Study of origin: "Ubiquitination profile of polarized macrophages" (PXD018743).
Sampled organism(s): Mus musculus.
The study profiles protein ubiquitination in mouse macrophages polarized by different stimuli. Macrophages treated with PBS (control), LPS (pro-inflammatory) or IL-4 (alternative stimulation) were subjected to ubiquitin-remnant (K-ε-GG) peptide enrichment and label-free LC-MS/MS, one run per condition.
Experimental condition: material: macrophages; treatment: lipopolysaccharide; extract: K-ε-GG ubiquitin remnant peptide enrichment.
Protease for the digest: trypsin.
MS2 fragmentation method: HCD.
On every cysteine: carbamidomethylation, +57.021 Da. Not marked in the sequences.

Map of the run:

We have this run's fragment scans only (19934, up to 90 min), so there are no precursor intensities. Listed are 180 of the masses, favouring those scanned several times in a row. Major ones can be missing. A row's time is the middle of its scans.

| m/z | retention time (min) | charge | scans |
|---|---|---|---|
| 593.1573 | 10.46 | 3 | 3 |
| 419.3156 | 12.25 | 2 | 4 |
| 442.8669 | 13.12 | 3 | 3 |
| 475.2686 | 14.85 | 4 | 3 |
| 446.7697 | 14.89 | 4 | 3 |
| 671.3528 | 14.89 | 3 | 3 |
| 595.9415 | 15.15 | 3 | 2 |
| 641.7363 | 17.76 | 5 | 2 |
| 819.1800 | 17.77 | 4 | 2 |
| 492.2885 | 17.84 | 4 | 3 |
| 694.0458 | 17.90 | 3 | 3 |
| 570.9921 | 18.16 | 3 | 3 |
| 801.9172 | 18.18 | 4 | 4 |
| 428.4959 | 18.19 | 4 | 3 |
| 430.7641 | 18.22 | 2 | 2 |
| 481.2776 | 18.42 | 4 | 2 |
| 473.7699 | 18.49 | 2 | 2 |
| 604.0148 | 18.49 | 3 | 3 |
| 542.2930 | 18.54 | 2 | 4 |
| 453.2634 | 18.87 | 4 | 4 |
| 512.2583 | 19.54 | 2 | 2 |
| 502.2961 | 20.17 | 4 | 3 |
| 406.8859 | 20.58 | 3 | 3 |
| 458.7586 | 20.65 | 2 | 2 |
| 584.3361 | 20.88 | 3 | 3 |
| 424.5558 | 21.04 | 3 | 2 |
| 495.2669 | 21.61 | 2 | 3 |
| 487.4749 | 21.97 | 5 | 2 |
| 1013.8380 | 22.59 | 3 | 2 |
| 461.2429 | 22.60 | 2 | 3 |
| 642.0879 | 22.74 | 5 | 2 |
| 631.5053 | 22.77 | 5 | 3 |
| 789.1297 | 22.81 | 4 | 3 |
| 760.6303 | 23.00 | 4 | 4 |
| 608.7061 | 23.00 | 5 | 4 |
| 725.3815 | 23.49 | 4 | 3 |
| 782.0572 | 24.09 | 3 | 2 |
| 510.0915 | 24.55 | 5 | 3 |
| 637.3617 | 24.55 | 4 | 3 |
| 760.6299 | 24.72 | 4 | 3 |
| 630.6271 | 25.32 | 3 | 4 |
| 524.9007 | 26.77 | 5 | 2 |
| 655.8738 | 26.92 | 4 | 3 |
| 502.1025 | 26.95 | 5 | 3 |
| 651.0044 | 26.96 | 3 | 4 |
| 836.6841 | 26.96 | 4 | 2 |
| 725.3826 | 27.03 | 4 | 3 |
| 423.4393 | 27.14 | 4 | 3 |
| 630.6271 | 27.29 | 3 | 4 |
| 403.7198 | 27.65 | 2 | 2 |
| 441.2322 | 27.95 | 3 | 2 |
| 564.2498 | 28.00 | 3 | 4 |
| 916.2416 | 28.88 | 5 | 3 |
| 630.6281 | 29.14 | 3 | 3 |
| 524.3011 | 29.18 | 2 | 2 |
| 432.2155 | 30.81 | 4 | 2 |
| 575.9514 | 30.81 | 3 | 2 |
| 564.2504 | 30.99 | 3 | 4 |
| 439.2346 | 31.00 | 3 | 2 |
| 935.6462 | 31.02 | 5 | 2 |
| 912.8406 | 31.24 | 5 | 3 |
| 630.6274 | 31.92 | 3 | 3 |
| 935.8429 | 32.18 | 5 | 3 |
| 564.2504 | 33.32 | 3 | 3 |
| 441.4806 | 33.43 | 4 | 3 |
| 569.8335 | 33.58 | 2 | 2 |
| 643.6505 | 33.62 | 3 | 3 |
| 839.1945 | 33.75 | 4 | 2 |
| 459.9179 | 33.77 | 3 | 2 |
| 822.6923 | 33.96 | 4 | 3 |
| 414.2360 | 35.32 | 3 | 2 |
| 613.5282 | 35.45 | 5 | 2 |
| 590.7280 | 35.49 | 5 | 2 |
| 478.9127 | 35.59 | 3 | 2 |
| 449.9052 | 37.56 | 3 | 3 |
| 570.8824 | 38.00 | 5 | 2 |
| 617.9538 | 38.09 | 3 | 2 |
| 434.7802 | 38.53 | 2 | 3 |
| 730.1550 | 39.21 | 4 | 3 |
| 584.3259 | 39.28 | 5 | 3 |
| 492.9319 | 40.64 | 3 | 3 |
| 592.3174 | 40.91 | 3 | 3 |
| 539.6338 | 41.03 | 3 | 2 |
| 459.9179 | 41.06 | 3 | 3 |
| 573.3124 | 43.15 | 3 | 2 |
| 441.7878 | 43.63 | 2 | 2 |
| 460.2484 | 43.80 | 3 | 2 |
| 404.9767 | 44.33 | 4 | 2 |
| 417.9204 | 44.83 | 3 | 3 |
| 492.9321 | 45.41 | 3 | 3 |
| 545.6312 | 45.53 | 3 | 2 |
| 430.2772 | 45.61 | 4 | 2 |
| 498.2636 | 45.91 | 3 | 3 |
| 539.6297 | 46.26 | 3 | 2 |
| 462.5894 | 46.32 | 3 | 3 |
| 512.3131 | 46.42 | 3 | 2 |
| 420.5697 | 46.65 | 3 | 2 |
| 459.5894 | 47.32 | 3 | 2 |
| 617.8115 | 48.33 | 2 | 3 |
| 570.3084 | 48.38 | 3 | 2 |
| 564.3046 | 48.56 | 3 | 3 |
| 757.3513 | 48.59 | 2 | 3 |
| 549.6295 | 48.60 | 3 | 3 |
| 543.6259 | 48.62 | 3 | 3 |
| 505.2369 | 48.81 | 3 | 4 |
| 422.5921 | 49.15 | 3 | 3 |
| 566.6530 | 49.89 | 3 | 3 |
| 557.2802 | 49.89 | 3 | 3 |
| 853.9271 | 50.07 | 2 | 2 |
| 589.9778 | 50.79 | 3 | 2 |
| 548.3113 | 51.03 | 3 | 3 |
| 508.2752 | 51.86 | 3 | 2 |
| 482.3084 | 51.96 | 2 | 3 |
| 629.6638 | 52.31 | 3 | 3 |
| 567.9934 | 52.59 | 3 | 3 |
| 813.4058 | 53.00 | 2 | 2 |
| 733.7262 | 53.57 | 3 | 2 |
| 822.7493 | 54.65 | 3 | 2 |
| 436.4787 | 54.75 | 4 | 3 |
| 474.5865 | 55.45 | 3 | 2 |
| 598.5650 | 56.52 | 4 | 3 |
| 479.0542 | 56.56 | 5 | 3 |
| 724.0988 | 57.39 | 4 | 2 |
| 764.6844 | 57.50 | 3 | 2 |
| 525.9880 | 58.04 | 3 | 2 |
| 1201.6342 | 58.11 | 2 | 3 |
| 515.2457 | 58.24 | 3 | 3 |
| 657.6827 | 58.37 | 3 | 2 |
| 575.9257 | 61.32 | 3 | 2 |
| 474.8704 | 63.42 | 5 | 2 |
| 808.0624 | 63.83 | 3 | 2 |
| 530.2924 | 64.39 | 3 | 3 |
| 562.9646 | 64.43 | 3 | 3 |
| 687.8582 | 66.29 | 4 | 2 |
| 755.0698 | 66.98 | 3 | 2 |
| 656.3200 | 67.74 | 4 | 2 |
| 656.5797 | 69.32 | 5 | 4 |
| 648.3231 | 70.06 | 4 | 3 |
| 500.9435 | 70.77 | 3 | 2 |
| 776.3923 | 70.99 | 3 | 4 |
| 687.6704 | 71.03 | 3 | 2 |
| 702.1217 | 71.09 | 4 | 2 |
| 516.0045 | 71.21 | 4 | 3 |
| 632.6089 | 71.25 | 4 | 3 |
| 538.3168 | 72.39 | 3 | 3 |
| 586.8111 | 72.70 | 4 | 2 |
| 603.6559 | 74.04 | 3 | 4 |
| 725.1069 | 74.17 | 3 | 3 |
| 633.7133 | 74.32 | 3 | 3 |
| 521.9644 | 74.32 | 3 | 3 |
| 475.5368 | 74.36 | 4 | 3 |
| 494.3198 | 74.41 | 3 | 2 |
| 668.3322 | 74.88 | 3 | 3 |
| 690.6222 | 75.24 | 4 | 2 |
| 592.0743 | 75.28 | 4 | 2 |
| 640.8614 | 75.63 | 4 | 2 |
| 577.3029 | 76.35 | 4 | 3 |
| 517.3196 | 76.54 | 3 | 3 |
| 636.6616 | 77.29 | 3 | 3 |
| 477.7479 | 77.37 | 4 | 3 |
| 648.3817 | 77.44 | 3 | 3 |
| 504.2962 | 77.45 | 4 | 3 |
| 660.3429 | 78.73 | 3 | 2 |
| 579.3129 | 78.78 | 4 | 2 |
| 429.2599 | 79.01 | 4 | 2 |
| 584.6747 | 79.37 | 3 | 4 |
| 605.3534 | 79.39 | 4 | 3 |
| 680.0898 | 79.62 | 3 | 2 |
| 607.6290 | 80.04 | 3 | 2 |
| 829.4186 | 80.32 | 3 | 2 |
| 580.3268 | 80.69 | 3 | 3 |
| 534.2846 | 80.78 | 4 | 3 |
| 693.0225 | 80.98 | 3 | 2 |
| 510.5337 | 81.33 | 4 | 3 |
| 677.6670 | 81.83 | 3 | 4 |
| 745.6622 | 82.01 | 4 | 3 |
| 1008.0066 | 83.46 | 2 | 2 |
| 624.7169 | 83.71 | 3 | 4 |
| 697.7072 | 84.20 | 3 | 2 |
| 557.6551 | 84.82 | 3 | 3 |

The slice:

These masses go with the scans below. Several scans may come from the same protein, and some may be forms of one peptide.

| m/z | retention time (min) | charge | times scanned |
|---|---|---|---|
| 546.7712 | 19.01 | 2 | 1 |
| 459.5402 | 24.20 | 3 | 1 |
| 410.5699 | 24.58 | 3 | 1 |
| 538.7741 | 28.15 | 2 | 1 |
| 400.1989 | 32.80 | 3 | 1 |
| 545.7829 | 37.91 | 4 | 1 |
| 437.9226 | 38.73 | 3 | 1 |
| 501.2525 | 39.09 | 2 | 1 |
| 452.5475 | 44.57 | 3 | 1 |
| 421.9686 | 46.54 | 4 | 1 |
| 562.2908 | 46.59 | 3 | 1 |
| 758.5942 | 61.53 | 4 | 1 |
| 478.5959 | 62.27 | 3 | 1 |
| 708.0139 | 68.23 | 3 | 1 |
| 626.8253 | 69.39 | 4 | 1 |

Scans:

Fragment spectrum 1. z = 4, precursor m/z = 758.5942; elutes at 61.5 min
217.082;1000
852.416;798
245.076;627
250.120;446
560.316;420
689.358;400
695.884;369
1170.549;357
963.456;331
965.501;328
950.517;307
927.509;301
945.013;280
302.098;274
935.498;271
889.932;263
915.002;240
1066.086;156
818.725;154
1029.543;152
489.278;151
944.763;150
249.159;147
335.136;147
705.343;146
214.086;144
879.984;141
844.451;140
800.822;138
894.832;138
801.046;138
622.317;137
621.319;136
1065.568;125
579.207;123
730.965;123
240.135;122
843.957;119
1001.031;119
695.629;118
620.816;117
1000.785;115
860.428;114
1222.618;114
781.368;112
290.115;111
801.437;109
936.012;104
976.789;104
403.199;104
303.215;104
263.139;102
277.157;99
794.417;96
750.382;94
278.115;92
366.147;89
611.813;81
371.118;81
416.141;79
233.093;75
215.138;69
Sequence: DEGNYLDDALM[+15.9949]K[+114.0429]QDAQELYEAGEKR, 0.99
Explained peaks: y2 at 303.22; y4 at 489.28; y5 at 560.32; y6 at 689.36; y7 at 852.42; y8 at 965.50; y10 at 1222.62; y10(2+) at 611.81; y14(2+) at 889.93; y15(2+) at 963.46; y19(2+) at 1170.55; b2 at 245.08; b3 at 302.10; b4 at 416.14; b5 at 579.21; a2 at 217.08; int YL-CO at 249.16; int NY-CO at 250.12; int YL at 277.16; int NY at 278.12; int GNY at 335.14

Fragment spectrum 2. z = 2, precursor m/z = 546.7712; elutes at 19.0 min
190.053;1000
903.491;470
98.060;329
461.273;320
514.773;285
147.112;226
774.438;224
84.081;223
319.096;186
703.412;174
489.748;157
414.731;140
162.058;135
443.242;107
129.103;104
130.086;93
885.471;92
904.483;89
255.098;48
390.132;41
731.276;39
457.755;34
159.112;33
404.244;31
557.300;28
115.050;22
Sequence: [+42.0106]-M[+15.9949]EAK[+114.0429]GGTVK, 0.99
Explained peaks: y1 at 147.11; y4 at 404.24; y5 at 461.27; y6 at 703.41; y7 at 774.44; y8 at 903.49; b1 at 190.05; b2 at 319.10; b3 at 390.13; y1-H2O at 129.10; y1-NH3 at 130.09; y8-H2O at 885.47; y8-H2O(2+) at 443.24; b2-CH4SO at 255.10; a1 at 162.06; p-CH4SO(2+) at 514.77; int GG at 115.05; imm K-NH3 at 84.08

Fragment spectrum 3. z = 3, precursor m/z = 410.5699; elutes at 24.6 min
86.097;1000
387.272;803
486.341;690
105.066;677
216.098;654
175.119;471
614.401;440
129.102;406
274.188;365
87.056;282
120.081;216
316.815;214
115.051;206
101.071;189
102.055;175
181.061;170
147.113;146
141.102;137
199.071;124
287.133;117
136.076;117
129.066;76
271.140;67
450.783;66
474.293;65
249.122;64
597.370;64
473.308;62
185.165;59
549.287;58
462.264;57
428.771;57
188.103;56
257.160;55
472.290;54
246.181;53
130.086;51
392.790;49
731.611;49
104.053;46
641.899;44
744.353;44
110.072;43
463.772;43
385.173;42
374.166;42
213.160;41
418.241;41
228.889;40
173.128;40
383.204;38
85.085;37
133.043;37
Sequence: SQASK[+114.0429]QVIVR, 0.99
Explained peaks: y1 at 175.12; y2 at 274.19; y3 at 387.27; y4 at 486.34; y5 at 614.40; y6(2+) at 428.77; y7(2+) at 472.29; b2 at 216.10; b3 at 287.13; b4 at 374.17; b6 at 744.35; y2-NH3 at 257.16; y5-NH3 at 597.37; y7-NH3(2+) at 463.77; b2-NH3 at 199.07; a2 at 188.10; int VI-CO at 185.17; int VI at 213.16; imm L/I at 86.10; imm Q at 101.07

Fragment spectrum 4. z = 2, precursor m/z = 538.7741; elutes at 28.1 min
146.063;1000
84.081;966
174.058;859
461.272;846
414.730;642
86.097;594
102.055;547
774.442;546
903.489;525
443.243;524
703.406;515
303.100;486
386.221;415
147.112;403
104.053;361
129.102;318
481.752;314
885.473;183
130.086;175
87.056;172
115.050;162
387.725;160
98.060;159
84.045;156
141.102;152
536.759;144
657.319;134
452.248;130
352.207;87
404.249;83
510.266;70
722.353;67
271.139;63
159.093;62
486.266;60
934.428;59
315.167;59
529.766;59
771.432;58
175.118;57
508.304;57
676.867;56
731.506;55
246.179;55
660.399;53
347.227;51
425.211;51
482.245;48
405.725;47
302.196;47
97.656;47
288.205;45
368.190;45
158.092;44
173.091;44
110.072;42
Relative to scan 2, the neutral mass is about 15.99 Da lighter. Shared peaks include that scan's y1, y4, y5, y6, y7 and y8. Moved by the same mass: that scan's b1 to 174.06, b2 to 303.10.
Sequence: [+42.0106]-MEAK[+114.0429]GGTVK, 0.99
Explained peaks: y1 at 147.11; y2 at 246.18; y3 at 347.23; y4 at 404.25; y5 at 461.27; y6 at 703.41; y6(2+) at 352.21; y7 at 774.44; y7(2+) at 387.73; y8 at 903.49; y8(2+) at 452.25; b1 at 174.06; b2 at 303.10; y1-H2O at 129.10; y1-NH3 at 130.09; y8-H2O at 885.47; y8-H2O(2+) at 443.24; a1 at 146.06; p-H2O(2+) at 529.77; int GG-CO at 87.06; int GG at 115.05; int GGTV at 315.17; imm E-H2O at 84.05; imm K-NH3 at 84.08; imm E at 102.06; imm M at 104.05

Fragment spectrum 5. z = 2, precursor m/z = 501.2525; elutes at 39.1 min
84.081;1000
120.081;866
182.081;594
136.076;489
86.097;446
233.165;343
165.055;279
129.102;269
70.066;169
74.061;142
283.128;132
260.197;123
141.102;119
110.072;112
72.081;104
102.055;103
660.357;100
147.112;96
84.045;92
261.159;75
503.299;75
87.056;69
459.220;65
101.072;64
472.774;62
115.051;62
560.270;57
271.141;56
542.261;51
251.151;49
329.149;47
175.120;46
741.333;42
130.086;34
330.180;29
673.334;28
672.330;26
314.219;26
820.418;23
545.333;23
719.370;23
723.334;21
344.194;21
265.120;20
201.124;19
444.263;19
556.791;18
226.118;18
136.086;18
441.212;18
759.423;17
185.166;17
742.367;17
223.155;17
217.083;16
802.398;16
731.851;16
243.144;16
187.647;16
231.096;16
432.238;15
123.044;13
Sequence: no confident match

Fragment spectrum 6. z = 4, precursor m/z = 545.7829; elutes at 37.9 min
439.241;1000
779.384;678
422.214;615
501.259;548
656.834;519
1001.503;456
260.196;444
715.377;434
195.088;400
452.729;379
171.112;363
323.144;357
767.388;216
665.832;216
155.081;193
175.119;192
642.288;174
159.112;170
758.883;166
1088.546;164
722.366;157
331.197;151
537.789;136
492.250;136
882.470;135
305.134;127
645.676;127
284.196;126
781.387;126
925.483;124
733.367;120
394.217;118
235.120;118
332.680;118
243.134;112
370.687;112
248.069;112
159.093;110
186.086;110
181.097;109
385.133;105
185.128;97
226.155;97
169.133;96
Sequence: HGQVK[+114.0429]SVELSPHTDYQLK, 0.99
Explained peaks: y2 at 260.20; y6 at 767.39; y7(2+) at 452.73; y8 at 1001.50; y8(2+) at 501.26; y9 at 1088.55; y11(2+) at 665.83; y12(2+) at 715.38; y13(2+) at 758.88; b2 at 195.09; b3 at 323.14; b4 at 422.21; b5(2+) at 332.68; y8-H2O(2+) at 492.25; y11-H2O(2+) at 656.83; b3-H2O at 305.13; b6-H2O at 733.37; b9-H2O(2+) at 537.79; a4 at 394.22; int GQ at 186.09; int PH at 235.12; int EL at 243.13

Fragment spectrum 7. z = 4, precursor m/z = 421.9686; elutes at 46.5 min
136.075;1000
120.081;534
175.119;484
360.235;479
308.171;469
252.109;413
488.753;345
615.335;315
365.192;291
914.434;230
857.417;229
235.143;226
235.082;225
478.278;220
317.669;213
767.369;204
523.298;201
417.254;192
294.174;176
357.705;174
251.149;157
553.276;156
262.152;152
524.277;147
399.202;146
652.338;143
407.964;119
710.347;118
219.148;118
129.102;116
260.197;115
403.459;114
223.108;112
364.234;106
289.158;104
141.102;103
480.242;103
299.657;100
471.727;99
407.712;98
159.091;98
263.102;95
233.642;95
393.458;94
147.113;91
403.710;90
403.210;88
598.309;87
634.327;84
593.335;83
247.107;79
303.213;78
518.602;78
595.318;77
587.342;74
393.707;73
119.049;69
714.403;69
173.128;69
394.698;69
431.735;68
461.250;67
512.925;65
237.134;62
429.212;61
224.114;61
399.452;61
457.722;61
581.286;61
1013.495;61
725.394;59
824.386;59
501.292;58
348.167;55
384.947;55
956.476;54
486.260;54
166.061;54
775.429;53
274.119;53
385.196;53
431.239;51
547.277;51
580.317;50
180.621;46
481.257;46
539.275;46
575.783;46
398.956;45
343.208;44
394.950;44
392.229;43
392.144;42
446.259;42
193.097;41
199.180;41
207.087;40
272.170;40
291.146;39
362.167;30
Sequence: NHLLHVFDEYK[+114.0429]R, 0.99
Explained peaks: y1 at 175.12; y2 at 417.25; y3 at 580.32; y5 at 824.39; y11(3+) at 524.28; y11(4+) at 393.46; b2 at 252.11; b3 at 365.19; b4 at 478.28; b5 at 615.34; b5(2+) at 308.17; b6 at 714.40; b6(2+) at 357.71; b7(2+) at 431.24; b8(2+) at 488.75; b9(2+) at 553.28; b2-NH3 at 235.08; b3-NH3 at 348.17; b4-NH3 at 461.25; b5-NH3 at 598.31; b5-NH3(2+) at 299.66; b8-NH3(2+) at 480.24; a2 at 224.11; a5 at 587.34; int HV at 237.13; int HL at 251.15; int FD at 263.10; int HLL at 364.23; int FDE at 392.14; int HLLH at 501.29; imm F at 120.08; imm Y at 136.08; y11(4+) 13C at 393.71

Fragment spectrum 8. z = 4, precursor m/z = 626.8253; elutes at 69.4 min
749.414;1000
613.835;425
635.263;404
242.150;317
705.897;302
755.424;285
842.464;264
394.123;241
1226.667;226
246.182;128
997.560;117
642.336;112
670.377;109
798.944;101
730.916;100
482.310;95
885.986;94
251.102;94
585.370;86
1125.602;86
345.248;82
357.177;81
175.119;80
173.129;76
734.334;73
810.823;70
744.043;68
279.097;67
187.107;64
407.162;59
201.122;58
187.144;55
Sequence: LQDYDVSSVSALTQK[+114.0429]LCHVVK, 0.99
Explained peaks: y2 at 246.18; y3 at 345.25; y3(2+) at 173.13; y4 at 482.31; y5 at 642.34; y6 at 755.42; y7 at 997.56; y8 at 1125.60; y9 at 1226.67; y9(2+) at 613.84; y10(2+) at 670.38; y11(2+) at 705.90; y12(2+) at 749.41; y13(2+) at 798.94; y14(2+) at 842.46; y15(2+) at 885.99; b2 at 242.15; b3 at 357.18; b5 at 635.26; b6 at 734.33; int VS at 187.11; int DY-CO at 251.10; int DY at 279.10; int DYD at 394.12

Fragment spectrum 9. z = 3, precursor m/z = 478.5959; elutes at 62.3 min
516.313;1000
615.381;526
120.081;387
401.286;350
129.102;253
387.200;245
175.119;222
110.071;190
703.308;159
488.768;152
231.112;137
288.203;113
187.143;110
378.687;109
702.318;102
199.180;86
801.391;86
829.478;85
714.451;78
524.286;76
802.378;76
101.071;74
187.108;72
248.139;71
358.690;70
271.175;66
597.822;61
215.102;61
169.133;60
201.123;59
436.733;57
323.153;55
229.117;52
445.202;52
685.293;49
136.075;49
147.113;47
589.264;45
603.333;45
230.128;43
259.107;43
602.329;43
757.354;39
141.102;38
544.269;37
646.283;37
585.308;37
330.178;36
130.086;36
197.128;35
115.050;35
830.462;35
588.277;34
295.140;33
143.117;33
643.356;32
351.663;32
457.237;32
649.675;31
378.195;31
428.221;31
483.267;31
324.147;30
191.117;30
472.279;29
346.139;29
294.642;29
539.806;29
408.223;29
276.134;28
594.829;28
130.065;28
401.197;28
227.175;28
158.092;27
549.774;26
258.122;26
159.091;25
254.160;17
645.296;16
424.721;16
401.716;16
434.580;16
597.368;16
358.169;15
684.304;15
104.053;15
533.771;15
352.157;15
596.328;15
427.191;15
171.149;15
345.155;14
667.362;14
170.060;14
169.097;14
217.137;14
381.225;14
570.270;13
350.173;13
Sequence: QFSK[+114.0429]DVVDLLR, 0.99
Explained peaks: y1 at 175.12; y2 at 288.20; y3 at 401.29; y4 at 516.31; y5 at 615.38; y6 at 714.45; y7 at 829.48; b2 at 276.13; y1-NH3 at 158.09; y2-NH3 at 271.18; y5-H2O at 597.37; b2-H2O at 258.12; b2-NH3 at 259.11; b3-H2O at 345.16; b3-NH3 at 346.14; b4-NH3 at 588.28; b4-NH3(2+) at 294.64; b5-H2O at 702.32; b5-NH3 at 703.31; b5-H2O(2+) at 351.66; b5-NH3(2+) at 352.16; b6-H2O at 801.39; b6-NH3 at 802.38; b6-H2O(2+) at 401.20; a1 at 101.07; a2 at 248.14; int DV-CO at 187.11; int LL-CO at 199.18; int DL-CO at 201.12; int DV at 215.10; int LL at 227.18; int DL at 229.12; int SK[+114.0429] at 330.18; int K[+114.0429]D at 358.17; int SK[+114.0429]D-H2O at 427.19; int SK[+114.0429]D at 445.20; int K[+114.0429]DV at 457.24; int SK[+114.0429]DV at 544.27; imm F at 120.08

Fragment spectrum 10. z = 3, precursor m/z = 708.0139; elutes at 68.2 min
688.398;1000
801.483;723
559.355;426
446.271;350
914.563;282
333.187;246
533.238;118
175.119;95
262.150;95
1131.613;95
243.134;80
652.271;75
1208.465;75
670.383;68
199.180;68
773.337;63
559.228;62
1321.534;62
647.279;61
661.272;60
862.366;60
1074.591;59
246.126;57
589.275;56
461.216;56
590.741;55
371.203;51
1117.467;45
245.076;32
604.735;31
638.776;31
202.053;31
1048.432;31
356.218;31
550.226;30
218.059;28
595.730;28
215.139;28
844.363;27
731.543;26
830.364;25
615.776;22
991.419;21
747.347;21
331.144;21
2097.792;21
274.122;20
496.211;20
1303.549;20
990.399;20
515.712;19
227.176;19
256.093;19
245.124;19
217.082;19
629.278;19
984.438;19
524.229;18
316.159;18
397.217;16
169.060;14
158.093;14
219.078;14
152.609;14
Sequence: AM[+15.9949]K[+114.0429]GAGTDEGCLIEILASR, 0.99
Explained peaks: y1 at 175.12; y2 at 262.15; y3 at 333.19; y4 at 446.27; y5 at 559.36; y6 at 688.40; y7 at 801.48; y8 at 914.56; y9 at 1074.59; y10 at 1131.61; b2 at 219.08; b3 at 461.22; b5 at 589.28; b7 at 747.35; b8 at 862.37; b9 at 991.42; b9(2+) at 496.21; b10 at 1048.43; b11 at 1208.47; b11(2+) at 604.74; b12 at 1321.53; b12(2+) at 661.27; y1-NH3 at 158.09; y2-NH3 at 245.12; y3-NH3 at 316.16; y6-H2O at 670.38; b3-CH4SO at 397.22; b6-NH3 at 629.28; b8-H2O at 844.36; b10-CH4SO at 984.44; b10-H2O(2+) at 515.71; b11-H2O(2+) at 595.73; b12-H2O at 1303.55; b12-H2O(2+) at 652.27; b14-H2O(2+) at 773.34; b15-NH3(2+) at 830.36; int LI-CO at 199.18; int IE-CO at 215.14; int TD at 217.08; int GC at 218.06; int LI at 227.18; int IE at 243.13; int DE at 245.08; int CL-CO at 246.13; int CL at 274.12; int GCL at 331.14; int LIE at 356.22; int K[+114.0429]GA at 371.20

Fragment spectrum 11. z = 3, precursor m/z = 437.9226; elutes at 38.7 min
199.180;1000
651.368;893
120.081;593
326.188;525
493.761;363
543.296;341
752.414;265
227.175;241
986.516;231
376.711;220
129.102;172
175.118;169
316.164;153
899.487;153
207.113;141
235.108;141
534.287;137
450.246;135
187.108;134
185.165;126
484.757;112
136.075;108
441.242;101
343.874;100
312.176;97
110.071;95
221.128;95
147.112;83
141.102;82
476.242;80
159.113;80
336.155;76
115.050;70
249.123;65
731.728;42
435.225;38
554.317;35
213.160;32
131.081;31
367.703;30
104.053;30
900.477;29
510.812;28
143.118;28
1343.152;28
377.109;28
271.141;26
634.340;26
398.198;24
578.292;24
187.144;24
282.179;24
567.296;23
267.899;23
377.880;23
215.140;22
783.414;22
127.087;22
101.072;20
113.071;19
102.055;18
Sequence: IIVSFTPK[+114.0429]HR, 0.99
Explained peaks: y1 at 175.12; y2 at 312.18; y3 at 554.32; y4 at 651.37; y4(2+) at 326.19; y5 at 752.41; y5(2+) at 376.71; y6 at 899.49; y6(2+) at 450.25; y7 at 986.52; y7(2+) at 493.76; y8(2+) at 543.30; b2 at 227.18; y4-NH3 at 634.34; y5-H2O(2+) at 367.70; y6-H2O(2+) at 441.24; y7-H2O(2+) at 484.76; y8-H2O(2+) at 534.29; a2 at 199.18; int VS-CO at 159.11; int IV-CO at 185.17; int VS at 187.11; int SF-CO at 207.11; int IV at 213.16; int FT-CO at 221.13; int SF at 235.11; int FT at 249.12; int SFT at 336.16; int VSFT at 435.23; imm H at 110.07; imm F at 120.08

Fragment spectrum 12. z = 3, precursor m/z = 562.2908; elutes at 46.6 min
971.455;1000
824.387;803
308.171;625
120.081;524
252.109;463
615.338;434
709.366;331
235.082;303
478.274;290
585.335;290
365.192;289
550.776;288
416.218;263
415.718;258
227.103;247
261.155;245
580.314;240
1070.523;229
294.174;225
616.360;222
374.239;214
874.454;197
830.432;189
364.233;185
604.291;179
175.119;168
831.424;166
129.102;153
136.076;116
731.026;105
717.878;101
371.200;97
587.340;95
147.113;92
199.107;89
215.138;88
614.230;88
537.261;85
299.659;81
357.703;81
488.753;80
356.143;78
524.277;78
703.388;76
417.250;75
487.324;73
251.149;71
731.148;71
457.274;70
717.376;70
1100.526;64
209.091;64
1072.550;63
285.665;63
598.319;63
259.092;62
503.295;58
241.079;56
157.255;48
The same neutral mass as scan 7, in a different charge state and at about the same time. Recurring here: scan 7's b5(2+), b6(2+), b8(2+), y1, y2, y3, y5 and y11(3+).
Sequence: NHLLHVFDEYK[+114.0429]R, 0.99
Explained peaks: y1 at 175.12; y2 at 417.25; y3 at 580.31; y4 at 709.37; y5 at 824.39; y6 at 971.46; y7 at 1070.52; y8(2+) at 604.29; y10(2+) at 717.38; y11(3+) at 524.28; b2 at 252.11; b3 at 365.19; b4 at 478.27; b5 at 615.34; b5(2+) at 308.17; b6(2+) at 357.70; b8(2+) at 488.75; b2-NH3 at 235.08; b5-NH3 at 598.32; b5-NH3(2+) at 299.66; a5 at 587.34; int HL at 251.15; int HLL at 364.23; imm F at 120.08; imm Y at 136.08; y10(2+) 13C at 717.88

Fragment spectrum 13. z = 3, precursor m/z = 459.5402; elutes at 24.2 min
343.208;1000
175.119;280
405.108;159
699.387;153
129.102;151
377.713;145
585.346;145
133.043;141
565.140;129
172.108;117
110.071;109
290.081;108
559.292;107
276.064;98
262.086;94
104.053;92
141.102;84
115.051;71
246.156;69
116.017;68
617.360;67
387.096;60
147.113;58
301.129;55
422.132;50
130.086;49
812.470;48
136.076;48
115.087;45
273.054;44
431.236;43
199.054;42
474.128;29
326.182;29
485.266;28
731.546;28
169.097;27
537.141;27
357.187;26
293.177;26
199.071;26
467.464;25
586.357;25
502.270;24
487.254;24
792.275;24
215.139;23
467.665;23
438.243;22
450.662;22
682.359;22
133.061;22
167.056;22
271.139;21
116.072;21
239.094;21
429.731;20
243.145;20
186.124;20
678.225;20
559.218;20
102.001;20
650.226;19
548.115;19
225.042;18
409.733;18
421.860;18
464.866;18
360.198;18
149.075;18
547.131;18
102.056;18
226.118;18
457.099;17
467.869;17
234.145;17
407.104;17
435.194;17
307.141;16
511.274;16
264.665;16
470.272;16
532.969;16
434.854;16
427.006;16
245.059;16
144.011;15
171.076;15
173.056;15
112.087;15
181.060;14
Sequence: CEDCLNK[+114.0429]PAR, 0.99
Explained peaks: y1 at 175.12; y2 at 246.16; y3 at 343.21; y3(2+) at 172.11; y4 at 585.35; y4(2+) at 293.18; y5 at 699.39; y6 at 812.47; b2 at 290.08; b3 at 405.11; b4 at 565.14; b5 at 678.23; y3-NH3 at 326.18; y5-NH3 at 682.36; b3-H2O at 387.10; b4-H2O at 547.13; a1 at 133.04; a2 at 262.09; a4 at 537.14; a5 at 650.23; int PA-CO at 141.10; int PA at 169.10; int DC at 276.06; int NK[+114.0429] at 357.19; int LNK[+114.0429] at 470.27; imm E at 102.06; imm R-NH3 at 112.09

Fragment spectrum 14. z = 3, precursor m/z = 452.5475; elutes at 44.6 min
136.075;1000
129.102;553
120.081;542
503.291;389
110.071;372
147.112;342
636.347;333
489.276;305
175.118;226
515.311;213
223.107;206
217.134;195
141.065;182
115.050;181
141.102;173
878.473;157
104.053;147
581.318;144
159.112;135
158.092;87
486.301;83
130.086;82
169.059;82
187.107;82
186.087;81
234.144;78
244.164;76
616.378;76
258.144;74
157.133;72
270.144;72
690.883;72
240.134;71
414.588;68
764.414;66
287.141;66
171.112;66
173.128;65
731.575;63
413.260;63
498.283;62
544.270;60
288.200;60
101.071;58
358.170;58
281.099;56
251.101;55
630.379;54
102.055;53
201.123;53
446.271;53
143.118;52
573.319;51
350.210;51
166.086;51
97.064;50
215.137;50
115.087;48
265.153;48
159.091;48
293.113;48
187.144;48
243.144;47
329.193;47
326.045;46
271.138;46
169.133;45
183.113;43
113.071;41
Sequence: NSEM[+15.9949]K[+114.0429]PSFASK, 0.50
Explained peaks: y1 at 147.11; y2 at 234.14; y5(2+) at 270.14; y7 at 878.47; y1-H2O at 129.10; y1-NH3 at 130.09; imm E at 102.06; imm M at 104.05; imm F at 120.08

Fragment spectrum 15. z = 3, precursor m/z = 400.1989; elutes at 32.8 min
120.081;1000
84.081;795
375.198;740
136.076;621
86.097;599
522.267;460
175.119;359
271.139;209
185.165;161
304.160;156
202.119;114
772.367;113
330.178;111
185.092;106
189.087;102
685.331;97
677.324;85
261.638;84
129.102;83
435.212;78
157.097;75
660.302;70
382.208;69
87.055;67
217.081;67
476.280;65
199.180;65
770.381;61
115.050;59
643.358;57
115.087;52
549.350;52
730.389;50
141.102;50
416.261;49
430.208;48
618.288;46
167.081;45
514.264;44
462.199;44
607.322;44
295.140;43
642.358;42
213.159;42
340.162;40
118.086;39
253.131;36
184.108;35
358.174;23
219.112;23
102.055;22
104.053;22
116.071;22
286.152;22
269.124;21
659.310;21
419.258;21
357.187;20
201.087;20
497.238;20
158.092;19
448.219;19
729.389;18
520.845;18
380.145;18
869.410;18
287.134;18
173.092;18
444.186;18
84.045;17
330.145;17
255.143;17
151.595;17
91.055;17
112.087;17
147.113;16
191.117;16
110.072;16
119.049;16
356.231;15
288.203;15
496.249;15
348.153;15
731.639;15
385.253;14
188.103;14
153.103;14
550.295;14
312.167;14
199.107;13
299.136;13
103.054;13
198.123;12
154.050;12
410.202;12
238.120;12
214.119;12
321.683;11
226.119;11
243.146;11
Sequence: SK[+114.0429]PSYFAER, 0.98
Explained peaks: y1 at 175.12; y2 at 304.16; y3 at 375.20; y3(2+) at 188.10; y4 at 522.27; y4(2+) at 261.64; y5 at 685.33; y6 at 772.37; y7 at 869.41; y7(2+) at 435.21; b2 at 330.18; b3(2+) at 214.12; b4 at 514.26; b5 at 677.32; b7(2+) at 448.22; y1-NH3 at 158.09; y2-H2O at 286.15; y2-NH3 at 287.13; y3-H2O at 357.19; y3-NH3 at 358.17; b2-H2O at 312.17; b3-NH3 at 410.20; b4-H2O at 496.25; b4-NH3 at 497.24; b5-H2O at 659.31; b5-NH3 at 660.30; int PS-CO at 157.10; int PS-H2O at 167.08; int AE-CO at 173.09; int PS at 185.09; int FA-CO at 191.12; int AE at 201.09; int FA at 219.11; int PSY-H2O at 330.15; int PSY at 348.15; imm E-H2O at 84.05; imm E at 102.06; imm R-NH3 at 112.09; imm F at 120.08; imm Y at 136.08

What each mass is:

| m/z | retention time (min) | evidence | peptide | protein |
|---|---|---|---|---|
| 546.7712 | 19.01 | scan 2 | [+42.0106]-M[+15.9949]EAK[+114.0429]GGTVK | Anxa4 |
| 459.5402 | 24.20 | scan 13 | CEDCLNK[+114.0429]PAR | Marf1 |
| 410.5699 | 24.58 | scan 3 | SQASK[+114.0429]QVIVR | Marf1 |
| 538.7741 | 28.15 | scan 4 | [+42.0106]-MEAK[+114.0429]GGTVK | Anxa4 |
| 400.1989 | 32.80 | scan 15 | SK[+114.0429]PSYFAER | Anxa4 |
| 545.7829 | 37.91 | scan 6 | HGQVK[+114.0429]SVELSPHTDYQLK | Marf1 |
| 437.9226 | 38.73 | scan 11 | IIVSFTPK[+114.0429]HR | Marf1 |
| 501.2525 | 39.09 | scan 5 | unassigned | - |
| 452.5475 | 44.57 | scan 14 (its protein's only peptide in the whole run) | NSEM[+15.9949]K[+114.0429]PSFASK (uncertain) | Tmtc2, if the peptide is right (rests on one peptide) |
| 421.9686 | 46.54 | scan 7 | NHLLHVFDEYK[+114.0429]R | Anxa4 |
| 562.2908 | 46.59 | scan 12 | NHLLHVFDEYK[+114.0429]R | Anxa4 |
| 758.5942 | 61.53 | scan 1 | DEGNYLDDALM[+15.9949]K[+114.0429]QDAQELYEAGEKR | Anxa4 |
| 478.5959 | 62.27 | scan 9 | QFSK[+114.0429]DVVDLLR | Marf1 |
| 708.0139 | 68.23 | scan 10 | AM[+15.9949]K[+114.0429]GAGTDEGCLIEILASR | Anxa4 |
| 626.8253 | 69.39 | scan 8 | LQDYDVSSVSALTQK[+114.0429]LCHVVK | Marf1 |

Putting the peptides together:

- Scans 1, 2, 4, 7, 10, 12 and 15: 5 peptides of Annexin A4 (Anxa4, P97429). These scans cover residues 1-9, 98-116, 161-185, 203-214 and 245-253 of its 319 residues.
- Scans 3, 6, 8, 9, 11 and 13: 6 peptides of Meiosis regulator and mRNA stability factor 1 (Marf1, Q8BJ34). These scans cover residues 270-279, 577-586, 808-825, 1179-1188, 1252-1262 and 1364-1384 of its 1730 residues.